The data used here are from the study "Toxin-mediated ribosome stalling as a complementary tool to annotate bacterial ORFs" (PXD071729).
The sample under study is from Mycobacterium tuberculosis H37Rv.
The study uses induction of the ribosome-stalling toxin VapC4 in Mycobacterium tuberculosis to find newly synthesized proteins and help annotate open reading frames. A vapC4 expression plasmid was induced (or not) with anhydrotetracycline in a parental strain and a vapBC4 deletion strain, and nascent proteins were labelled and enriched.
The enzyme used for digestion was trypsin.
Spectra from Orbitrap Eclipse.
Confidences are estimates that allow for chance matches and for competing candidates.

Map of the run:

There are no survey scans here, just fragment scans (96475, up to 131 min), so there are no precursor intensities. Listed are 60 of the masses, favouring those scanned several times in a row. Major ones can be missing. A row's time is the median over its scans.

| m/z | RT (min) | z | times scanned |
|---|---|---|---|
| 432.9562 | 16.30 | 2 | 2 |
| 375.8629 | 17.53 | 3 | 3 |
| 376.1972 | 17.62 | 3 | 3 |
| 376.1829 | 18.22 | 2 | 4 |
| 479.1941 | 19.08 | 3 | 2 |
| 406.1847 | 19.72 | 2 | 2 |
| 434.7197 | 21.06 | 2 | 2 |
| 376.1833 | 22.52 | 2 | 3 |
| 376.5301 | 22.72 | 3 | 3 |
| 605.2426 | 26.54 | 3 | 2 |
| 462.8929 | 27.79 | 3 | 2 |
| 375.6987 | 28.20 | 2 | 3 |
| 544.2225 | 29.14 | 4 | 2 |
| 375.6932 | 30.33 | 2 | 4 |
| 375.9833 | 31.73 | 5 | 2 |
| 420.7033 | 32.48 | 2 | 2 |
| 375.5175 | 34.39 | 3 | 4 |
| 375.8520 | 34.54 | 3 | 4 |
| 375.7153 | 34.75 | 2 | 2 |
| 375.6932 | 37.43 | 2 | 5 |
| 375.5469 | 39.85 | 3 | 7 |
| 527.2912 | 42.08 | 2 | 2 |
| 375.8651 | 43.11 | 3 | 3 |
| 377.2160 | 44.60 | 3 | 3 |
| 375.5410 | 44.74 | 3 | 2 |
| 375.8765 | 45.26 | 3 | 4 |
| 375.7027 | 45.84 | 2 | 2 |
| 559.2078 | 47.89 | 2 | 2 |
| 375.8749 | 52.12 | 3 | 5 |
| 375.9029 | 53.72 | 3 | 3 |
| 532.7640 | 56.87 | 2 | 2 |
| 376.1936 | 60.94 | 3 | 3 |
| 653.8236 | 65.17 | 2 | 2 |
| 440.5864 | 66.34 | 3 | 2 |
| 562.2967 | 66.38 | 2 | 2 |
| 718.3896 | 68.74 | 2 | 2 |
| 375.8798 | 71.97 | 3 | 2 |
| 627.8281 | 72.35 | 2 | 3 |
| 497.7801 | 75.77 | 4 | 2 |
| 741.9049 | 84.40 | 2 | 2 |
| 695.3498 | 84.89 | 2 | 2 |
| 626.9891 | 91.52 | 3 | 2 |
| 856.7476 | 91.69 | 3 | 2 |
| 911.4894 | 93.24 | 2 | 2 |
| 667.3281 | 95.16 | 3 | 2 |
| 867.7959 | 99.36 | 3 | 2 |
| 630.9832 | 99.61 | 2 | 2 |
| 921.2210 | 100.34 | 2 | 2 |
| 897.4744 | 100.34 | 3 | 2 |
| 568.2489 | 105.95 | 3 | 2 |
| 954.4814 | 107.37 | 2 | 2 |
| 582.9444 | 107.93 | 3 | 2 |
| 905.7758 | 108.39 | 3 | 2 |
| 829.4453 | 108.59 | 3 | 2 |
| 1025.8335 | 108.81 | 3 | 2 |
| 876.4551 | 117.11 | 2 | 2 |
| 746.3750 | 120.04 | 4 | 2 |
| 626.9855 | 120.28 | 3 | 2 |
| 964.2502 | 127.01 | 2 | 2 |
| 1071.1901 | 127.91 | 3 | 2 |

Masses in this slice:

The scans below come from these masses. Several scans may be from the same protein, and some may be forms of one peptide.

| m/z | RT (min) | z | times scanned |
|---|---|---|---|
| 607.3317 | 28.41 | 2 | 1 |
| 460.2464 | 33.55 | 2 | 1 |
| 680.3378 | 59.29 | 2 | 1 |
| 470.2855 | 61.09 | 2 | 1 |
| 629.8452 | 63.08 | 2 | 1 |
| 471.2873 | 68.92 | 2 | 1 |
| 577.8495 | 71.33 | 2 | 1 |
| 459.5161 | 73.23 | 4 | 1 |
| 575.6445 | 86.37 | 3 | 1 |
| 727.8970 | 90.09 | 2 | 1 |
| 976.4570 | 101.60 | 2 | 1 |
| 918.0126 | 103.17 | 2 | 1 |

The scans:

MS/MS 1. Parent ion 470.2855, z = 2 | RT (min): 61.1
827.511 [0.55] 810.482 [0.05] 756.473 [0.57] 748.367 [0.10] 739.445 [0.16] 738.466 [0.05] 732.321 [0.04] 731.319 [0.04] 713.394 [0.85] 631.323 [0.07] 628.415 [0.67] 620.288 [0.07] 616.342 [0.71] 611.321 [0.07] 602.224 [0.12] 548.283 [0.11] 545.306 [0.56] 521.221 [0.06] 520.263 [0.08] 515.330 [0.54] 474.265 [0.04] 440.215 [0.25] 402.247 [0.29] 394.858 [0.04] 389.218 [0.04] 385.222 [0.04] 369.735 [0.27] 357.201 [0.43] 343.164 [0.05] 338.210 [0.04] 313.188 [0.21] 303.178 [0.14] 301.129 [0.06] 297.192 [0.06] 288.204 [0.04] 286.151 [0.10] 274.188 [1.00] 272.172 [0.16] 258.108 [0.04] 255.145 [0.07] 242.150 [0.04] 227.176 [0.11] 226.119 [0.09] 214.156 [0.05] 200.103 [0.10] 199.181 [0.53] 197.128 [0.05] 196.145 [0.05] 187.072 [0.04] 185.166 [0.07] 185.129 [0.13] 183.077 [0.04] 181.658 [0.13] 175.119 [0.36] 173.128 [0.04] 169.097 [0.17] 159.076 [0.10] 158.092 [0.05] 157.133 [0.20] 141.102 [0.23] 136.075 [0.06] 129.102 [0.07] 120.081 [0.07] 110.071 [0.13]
Peak assignments: 158.092 is y1-NH3, 175.119 is y1, 199.181 is a2, 226.119 is int. PAG, 227.176 is b2, 274.188 is y2, 343.164 is int. AGVD, 357.201 is y7 2+, 389.218 is y3, 440.215 is int. PAGVD, 545.306 is y5, 616.342 is y6, 713.394 is y7
Peptide matches:
#1 LIPAGVDVR - high, 99%
Source protein: Exonuclease (Rv3259, O53352)
Likely co-fragmented peptide: IAQLLVQR/2 at m/z 470.80, with 185.129 is b2, 303.178 is y2, 313.188 is b3, 402.247 is y3, 515.330 is y4, 628.415 is y5, 756.473 is y6, 827.511 is y7

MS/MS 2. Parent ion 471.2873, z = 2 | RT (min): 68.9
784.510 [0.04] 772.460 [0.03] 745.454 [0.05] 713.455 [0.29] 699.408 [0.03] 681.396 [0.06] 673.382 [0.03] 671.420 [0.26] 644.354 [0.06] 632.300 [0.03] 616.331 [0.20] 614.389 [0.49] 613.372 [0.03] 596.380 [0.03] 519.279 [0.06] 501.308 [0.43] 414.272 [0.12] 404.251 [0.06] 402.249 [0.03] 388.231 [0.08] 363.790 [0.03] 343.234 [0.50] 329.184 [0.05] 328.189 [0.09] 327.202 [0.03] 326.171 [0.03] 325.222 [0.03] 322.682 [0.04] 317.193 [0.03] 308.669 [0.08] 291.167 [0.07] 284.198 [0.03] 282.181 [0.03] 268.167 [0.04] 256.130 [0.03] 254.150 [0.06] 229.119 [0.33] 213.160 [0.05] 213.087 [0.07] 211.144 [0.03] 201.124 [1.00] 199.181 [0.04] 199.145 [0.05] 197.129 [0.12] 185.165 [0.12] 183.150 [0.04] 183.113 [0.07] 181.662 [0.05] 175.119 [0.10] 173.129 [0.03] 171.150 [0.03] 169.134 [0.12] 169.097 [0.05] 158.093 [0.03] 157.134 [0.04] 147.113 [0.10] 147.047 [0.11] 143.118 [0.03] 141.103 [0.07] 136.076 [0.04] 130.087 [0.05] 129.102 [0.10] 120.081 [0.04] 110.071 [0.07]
Peak assignments: 129.102 is y1-H2O, 130.087 is y1-NH3, 141.103 is int. AP-CO, 147.113 is y1, 169.097 is int. AP, 169.134 is int. PV-CO, 185.165 is int. LV-CO, 197.129 is int. PV, 201.124 is a2, 213.160 is int. LV, 229.119 is b2, 256.130 is int. SAP, 268.167 is int. APV, 325.222 is y3-H2O, 328.189 is b3, 343.234 is y3, 414.272 is y4, 501.308 is y5, 596.380 is y6-H2O, 614.389 is y6, 713.455 is y7
Peptide matches:
#1 DLVLSAPVK - high, 99%
Source protein: Exodeoxyribonuclease 7 large subunit (xseA, P9WF31)
Likely co-fragmented peptide: ASLGIIAAAR/2 at m/z 471.79, with 175.119 is y1, 317.193 is y3, 329.184 is b4, 388.231 is y4, 671.420 is y7, 784.510 is y8

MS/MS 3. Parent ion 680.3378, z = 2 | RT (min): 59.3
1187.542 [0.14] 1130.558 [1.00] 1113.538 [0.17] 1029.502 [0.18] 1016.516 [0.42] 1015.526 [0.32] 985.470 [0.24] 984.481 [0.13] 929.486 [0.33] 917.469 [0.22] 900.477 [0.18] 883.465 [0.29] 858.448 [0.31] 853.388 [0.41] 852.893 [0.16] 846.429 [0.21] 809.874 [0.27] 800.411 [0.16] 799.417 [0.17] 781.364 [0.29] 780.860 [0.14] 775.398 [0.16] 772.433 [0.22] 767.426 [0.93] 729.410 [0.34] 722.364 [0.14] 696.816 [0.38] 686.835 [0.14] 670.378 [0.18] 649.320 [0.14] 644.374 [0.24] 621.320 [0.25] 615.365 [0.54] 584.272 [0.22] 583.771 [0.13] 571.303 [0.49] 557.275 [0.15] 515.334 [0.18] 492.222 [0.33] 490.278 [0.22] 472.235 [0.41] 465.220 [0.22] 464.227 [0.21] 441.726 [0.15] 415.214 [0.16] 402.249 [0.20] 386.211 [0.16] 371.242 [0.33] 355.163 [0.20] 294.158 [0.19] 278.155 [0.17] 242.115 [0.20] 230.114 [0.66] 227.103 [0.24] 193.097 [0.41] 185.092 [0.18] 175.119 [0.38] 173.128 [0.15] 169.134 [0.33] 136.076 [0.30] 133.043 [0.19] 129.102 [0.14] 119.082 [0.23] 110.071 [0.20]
Peak assignments: 175.119 is y1, 230.114 is b2, 371.242 is y3, 557.275 is y10-NH3 2+, 615.365 is y5, 729.410 is y6, 858.448 is y7, 929.486 is y8, 1016.516 is y9, 1113.538 is y10-NH3, 1130.558 is y10
Peptide matches:
#1 TQNSAENPFPVR - high, 99%
Source protein: Exodeoxyribonuclease 7 large subunit (xseA, P9WF31)
Likely co-fragmented peptide: PEQHPPITETTTGAASNGC[Carbamidomethyl]PVVGHMK/4 at m/z 679.83, with 227.103 is b2, 278.155 is y2, 355.163 is b3, 415.214 is y3, 472.235 is y4, 492.222 is b4, 571.303 is y5, 767.426 is y7, 984.481 is y9, 1029.502 is b9

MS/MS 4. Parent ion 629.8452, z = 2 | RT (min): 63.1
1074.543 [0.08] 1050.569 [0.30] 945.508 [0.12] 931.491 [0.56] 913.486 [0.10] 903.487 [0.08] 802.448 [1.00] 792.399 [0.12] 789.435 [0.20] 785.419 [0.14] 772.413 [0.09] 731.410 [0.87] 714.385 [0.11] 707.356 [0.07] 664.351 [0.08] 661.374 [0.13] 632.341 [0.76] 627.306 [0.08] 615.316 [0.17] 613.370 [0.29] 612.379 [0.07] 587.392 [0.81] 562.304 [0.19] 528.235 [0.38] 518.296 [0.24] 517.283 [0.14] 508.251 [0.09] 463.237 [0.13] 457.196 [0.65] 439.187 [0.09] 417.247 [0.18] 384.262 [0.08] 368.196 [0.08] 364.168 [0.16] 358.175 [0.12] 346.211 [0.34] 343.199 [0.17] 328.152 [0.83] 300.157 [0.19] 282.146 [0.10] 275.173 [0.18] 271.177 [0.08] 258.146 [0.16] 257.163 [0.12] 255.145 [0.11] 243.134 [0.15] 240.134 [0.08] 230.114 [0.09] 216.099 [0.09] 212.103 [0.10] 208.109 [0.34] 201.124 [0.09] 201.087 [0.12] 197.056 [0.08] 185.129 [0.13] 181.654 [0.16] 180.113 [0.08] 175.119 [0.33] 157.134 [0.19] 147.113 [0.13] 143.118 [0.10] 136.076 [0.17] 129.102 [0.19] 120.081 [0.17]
Peak assignments: 129.102 is y1-H2O, 147.113 is y1, 157.134 is a2, 185.129 is b2, 364.168 is y3, 463.237 is y4, 562.304 is y5, 661.374 is y6, 772.413 is y7-NH3, 789.435 is y7, 945.508 is y9
Peptide matches:
#1 LAEGVQVVVC[Carbamidomethyl]GK - fairly high, 90%
Source protein: Exodeoxyribonuclease 7 large subunit (xseA, P9WF31)

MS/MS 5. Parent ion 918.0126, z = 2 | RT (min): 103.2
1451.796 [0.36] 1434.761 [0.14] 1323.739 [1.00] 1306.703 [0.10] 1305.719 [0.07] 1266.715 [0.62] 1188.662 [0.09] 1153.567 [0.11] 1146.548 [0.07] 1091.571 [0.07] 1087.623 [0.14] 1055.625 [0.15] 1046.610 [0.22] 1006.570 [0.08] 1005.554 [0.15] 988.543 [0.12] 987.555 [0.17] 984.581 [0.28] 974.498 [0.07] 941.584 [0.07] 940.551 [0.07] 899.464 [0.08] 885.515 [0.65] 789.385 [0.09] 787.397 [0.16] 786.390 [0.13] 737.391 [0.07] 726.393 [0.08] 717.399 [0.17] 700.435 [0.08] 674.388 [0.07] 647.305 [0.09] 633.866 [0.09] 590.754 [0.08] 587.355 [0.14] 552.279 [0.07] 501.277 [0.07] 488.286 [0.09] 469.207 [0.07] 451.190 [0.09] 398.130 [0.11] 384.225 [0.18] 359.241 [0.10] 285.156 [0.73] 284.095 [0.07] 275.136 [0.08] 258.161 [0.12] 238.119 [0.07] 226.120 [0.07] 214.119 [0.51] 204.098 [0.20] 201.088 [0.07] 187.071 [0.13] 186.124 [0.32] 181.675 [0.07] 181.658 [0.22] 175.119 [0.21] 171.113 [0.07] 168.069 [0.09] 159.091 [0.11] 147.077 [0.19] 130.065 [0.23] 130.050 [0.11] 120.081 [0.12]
Peak assignments: 171.113 is int. VA, 175.119 is y1, 186.124 is a2, 201.088 is int. EA, 214.119 is b2, 285.156 is b3, 359.241 is y3, 384.225 is b4, 488.286 is y4, 552.279 is b6-NH3, 587.355 is y5, 633.866 is y12 2+, 700.435 is y6, 717.399 is y14-H2O 2+, 885.515 is y8, 984.581 is y9, 1055.625 is y10, 1266.715 is y12, 1305.719 is y13-H2O, 1306.703 is y13-NH3, 1323.739 is y13, 1434.761 is y14-NH3, 1451.796 is y14
Peptide matches:
#1 NVAVQGPNAVGQIVEALR - high, 99%
Source protein: Exodeoxyribonuclease 7 large subunit (xseA, P9WF31)

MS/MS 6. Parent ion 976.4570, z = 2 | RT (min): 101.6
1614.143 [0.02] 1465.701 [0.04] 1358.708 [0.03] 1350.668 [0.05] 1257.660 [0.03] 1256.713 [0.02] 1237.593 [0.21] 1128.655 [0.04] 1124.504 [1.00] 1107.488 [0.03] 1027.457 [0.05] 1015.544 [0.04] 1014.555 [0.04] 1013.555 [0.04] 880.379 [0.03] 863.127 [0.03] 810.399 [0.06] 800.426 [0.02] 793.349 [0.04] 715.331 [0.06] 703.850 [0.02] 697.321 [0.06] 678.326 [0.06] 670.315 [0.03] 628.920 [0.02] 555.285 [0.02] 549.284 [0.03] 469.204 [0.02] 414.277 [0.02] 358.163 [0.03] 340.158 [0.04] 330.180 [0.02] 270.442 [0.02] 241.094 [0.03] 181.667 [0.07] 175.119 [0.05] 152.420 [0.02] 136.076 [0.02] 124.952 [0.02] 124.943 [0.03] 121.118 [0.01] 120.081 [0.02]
Peak assignments: 120.081 is imm F, 175.119 is y1, 241.094 is b4-H2O, 340.158 is b5-H2O, 358.163 is int. EDL, 469.204 is b6-H2O, 549.284 is y4, 678.326 is y5, 697.321 is b8-H2O, 715.331 is b8, 793.349 is y6, 810.399 is b9-H2O, 880.379 is y7, 1027.457 is y8, 1107.488 is y9-NH3, 1124.504 is y9, 1237.593 is y10, 1350.668 is y11, 1465.701 is y12
Peptide matches:
#1 GGGSVEDLLPFSDETLC[Carbamidomethyl]R - high, 99%
Source protein: Exodeoxyribonuclease 7 large subunit (xseA, P9WF31)

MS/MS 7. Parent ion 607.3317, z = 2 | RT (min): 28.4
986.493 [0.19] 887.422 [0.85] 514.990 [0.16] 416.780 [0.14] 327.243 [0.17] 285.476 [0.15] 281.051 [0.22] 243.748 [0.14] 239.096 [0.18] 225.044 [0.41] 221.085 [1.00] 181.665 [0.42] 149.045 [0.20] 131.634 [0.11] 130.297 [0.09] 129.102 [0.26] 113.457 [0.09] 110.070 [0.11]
Peak assignments: 327.243 is b3, 887.422 is y8, 986.493 is y9
Peptide matches:
#1 KVVPDTAAEQR - low, 60%
#2 another sequence or form - low, 40%
Source protein: Exodeoxyribonuclease 7 large subunit (xseA, P9WF31), if the peptide is right

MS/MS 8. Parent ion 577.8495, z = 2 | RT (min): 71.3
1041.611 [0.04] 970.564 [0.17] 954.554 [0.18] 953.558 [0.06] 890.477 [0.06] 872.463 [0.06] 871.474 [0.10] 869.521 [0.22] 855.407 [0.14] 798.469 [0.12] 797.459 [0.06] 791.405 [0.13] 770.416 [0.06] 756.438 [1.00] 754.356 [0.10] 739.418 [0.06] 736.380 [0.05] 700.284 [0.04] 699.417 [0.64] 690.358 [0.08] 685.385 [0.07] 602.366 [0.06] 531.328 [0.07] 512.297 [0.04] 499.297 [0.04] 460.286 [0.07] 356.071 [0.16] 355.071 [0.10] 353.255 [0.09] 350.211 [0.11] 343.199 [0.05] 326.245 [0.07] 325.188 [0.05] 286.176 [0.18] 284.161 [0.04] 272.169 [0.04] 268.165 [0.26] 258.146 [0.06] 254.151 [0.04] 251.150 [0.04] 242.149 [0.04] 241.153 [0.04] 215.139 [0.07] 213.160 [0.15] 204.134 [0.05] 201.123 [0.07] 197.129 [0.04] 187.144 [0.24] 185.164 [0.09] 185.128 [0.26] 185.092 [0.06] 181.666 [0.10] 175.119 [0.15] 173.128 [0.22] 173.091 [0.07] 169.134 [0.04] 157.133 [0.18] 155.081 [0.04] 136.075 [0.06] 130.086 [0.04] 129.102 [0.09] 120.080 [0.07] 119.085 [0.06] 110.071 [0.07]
Peak assignments: 155.081 is int. GP, 157.133 is a2, 173.091 is int. AT, 175.119 is y1, 185.128 is b2, 187.144 is int. TL-CO, 197.129 is int. TL-H2O, 215.139 is int. TL, 268.165 is b3-H2O, 286.176 is b3, 343.199 is int. ATLG, 350.211 is y7 2+, 460.286 is y4, 512.297 is y11-H2O 2+, 531.328 is y5, 602.366 is y6, 699.417 is y7, 739.418 is y8-NH3, 756.438 is y8, 869.521 is y9, 970.564 is y10, 1041.611 is y11
Peptide matches:
#1 LATLGPAATLAR - high, 99%
Source protein: Exodeoxyribonuclease 7 large subunit (xseA, P9WF31)
Likely co-fragmented peptide: TVGVLANNPLR/2 at m/z 577.34, with 201.123 is b2, 258.146 is b3, 499.297 is y4, 797.459 is y7, 953.558 is y9

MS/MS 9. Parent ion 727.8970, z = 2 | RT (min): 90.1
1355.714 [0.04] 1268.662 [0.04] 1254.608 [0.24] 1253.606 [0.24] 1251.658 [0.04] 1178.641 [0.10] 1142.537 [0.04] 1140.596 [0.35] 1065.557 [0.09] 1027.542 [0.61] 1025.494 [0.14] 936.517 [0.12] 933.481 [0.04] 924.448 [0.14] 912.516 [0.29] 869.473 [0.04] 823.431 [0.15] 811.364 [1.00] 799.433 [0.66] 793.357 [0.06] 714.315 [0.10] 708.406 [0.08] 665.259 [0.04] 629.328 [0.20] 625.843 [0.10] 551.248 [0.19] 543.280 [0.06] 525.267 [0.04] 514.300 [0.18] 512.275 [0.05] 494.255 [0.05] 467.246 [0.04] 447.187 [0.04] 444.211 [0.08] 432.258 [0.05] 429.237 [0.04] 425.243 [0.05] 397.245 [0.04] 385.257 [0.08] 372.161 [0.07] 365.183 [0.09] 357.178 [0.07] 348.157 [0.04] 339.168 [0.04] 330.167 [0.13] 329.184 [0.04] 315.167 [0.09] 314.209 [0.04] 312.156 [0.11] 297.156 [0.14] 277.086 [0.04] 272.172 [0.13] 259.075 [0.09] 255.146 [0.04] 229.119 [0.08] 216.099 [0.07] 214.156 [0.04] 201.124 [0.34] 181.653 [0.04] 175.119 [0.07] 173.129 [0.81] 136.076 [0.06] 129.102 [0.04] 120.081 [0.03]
Peak assignments: 175.119 is y1, 255.146 is y2-NH3, 272.172 is y2, 297.156 is b3-H2O, 315.167 is b3, 329.184 is int. SQL, 357.178 is int. QLD, 385.257 is y3, 444.211 is int. SQLD, 514.300 is y4, 525.267 is b5-H2O, 543.280 is b5, 625.843 is y11-H2O 2+, 629.328 is y5, 799.433 is y7, 912.516 is y8, 1027.542 is y9, 1251.658 is y11-NH3, 1355.714 is y12
Peptide matches:
#1 VSQLDIAVDEIPR - high, 99%
Source protein: Exonuclease (Rv3259, O53352)

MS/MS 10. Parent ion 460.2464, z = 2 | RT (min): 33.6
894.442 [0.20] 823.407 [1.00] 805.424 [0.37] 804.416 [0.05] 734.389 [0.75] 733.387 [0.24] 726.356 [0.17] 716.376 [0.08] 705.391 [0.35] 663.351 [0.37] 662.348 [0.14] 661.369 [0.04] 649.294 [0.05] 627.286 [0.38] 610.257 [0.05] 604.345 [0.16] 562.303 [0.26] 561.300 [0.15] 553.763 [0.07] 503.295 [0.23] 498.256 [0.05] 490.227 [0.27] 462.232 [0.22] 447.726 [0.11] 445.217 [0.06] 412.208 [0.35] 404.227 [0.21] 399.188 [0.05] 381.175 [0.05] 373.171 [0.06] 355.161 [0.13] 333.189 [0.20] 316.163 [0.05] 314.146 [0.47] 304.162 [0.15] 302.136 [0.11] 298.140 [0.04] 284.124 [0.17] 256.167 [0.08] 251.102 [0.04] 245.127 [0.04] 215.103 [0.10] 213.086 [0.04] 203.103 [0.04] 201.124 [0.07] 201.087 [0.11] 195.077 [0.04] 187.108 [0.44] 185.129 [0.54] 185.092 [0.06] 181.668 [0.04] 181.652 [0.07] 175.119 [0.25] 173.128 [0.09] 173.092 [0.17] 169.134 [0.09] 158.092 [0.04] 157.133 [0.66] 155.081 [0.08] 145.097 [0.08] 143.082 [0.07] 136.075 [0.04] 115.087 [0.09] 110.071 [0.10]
Peak assignments: 158.092 is y1-NH3, 175.119 is y1, 187.108 is a2, 215.103 is b2, 298.140 is b3-H2O, 316.163 is y3-NH3, 333.189 is y3, 399.188 is b4-H2O, 404.227 is y4, 498.256 is b5-H2O, 503.295 is y5, 604.345 is y6, 705.391 is y7
Peptide matches:
#1 DVTTVASAR - high, 99%
Source protein: Exodeoxyribonuclease 7 large subunit (xseA, P9WF31)
Likely co-fragmented peptide: IAAETAPVHGEER/3 at m/z 460.57, with 185.129 is b2, 256.167 is b3, 304.162 is y2, 490.227 is y4, 627.286 is y5, 726.356 is y6, 823.407 is y7, 894.442 is y8

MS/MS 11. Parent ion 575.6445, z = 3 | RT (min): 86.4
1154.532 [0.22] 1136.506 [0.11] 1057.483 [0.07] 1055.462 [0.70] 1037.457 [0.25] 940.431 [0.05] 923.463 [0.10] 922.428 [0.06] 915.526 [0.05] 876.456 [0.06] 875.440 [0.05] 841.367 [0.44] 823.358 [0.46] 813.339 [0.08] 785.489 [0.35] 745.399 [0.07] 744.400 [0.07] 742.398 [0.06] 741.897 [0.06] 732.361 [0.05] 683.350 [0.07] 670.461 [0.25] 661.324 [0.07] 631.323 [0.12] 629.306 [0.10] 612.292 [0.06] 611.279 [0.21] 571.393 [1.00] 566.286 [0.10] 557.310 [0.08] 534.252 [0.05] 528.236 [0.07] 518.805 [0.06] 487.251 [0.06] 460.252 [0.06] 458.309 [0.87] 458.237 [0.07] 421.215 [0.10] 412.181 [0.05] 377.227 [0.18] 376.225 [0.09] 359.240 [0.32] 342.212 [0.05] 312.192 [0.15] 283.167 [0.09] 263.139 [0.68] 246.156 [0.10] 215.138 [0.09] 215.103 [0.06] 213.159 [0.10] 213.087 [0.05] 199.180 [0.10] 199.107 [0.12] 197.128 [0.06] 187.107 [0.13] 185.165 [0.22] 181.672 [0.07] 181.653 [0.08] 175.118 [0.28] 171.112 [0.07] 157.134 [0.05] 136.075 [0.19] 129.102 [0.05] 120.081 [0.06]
Peak assignments: 175.118 is y1, 185.165 is int. VI-CO, 187.107 is int. DV-CO, 213.087 is int. DP, 213.159 is int. VI, 215.103 is int. DV, 215.138 is a2, 246.156 is y2, 342.212 is y3-NH3, 359.240 is y3, 412.181 is b7-H2O 2+, 458.309 is y4, 528.236 is b9 2+, 571.393 is y5, 611.279 is b5-H2O, 670.461 is y6, 741.897 is y13 2+, 742.398 is y13 2+ isotope, 785.489 is y7, 823.358 is b7-H2O, 841.367 is b7, 922.428 is b8-H2O, 940.431 is b8, 1037.457 is b9-H2O, 1055.462 is b9, 1154.532 is b10
Peptide matches:
#1 ELDRDPDVDVIVLAR - high, 99%
Source protein: Exodeoxyribonuclease 7 large subunit (xseA, P9WF31)

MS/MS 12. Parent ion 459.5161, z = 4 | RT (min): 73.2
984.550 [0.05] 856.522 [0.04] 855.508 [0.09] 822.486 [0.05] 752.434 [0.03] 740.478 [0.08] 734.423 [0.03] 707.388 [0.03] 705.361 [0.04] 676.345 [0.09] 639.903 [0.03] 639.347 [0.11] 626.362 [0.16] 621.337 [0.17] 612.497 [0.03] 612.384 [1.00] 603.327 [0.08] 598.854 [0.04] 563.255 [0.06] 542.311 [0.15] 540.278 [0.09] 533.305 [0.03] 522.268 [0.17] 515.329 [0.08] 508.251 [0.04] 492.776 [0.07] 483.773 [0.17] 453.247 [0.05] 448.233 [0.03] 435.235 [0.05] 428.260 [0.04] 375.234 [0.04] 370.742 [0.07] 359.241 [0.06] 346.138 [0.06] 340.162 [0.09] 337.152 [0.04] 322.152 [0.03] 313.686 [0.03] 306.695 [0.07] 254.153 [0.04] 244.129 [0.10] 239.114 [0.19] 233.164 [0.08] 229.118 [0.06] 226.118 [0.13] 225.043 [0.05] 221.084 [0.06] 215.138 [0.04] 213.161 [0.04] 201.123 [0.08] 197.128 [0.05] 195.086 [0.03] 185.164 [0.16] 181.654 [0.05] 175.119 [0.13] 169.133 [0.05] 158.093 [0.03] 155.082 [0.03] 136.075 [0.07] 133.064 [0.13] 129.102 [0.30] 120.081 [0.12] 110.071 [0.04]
Peak assignments: 110.071 is imm H, 155.082 is int. PG, 158.093 is y1-NH3, 175.119 is y1, 185.164 is int. VL-CO, 197.128 is int. TL-H2O, 201.123 is int. LS, 213.161 is int. VL, 215.138 is int. TL, 229.118 is int. VE, 239.114 is b2, 244.129 is int. DK, 254.153 is int. PGV, 306.695 is y6 2+, 322.152 is b3-H2O, 340.162 is b3, 359.241 is y3, 370.742 is y7 2+, 428.260 is y8 2+, 435.235 is b4-H2O, 453.247 is b4, 483.773 is y9-H2O 2+, 492.776 is y9 2+, 515.329 is y5, 522.268 is b5-H2O, 533.305 is y10-H2O 2+, 540.278 is b5, 542.311 is y10 2+, 598.854 is y11 2+, 603.327 is b11-H2O 2+, 612.384 is y6, 621.337 is b6-H2O, 639.347 is b6, 734.423 is b7-H2O, 740.478 is y7, 752.434 is b7, 855.508 is y8, 984.550 is y9
Peptide matches:
#1 THTLSVLVEDKPGVLAR - high, 99%
Source protein: Putative acetolactate synthase small subunit (ilvH, P9WKJ3)

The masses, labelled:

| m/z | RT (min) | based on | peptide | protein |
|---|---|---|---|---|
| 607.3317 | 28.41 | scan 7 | KVVPDTAAEQR (uncertain) | xseA, if the peptide is right |
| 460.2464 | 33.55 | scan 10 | DVTTVASAR | xseA |
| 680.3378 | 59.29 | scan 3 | TQNSAENPFPVR | xseA |
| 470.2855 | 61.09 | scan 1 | LIPAGVDVR | Exonuclease (O53352) |
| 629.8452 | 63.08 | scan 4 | LAEGVQVVVC[Carbamidomethyl]GK | xseA |
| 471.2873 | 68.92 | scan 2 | DLVLSAPVK | xseA |
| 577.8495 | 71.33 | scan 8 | LATLGPAATLAR | xseA |
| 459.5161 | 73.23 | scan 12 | THTLSVLVEDKPGVLAR | ilvH |
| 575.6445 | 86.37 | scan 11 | ELDRDPDVDVIVLAR | xseA |
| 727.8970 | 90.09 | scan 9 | VSQLDIAVDEIPR | Exonuclease (O53352) |
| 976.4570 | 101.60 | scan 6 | GGGSVEDLLPFSDETLC[Carbamidomethyl]R | xseA |
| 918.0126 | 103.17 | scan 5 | NVAVQGPNAVGQIVEALR | xseA |

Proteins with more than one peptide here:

- Scans 1 and 9: 2 peptides of Exonuclease (Rv3259, O53352). These scans cover residues 39-51 and 77-85 of its 139 residues.
- Scans 2, 3, 4, 5, 6, 8, 10 and 11: 8 peptides of Exodeoxyribonuclease 7 large subunit (xseA, P9WF31). These scans cover residues 2-13, 67-87, 157-165, 175-225 and 350-361 of its 415 residues. Scan 7 may belong here too.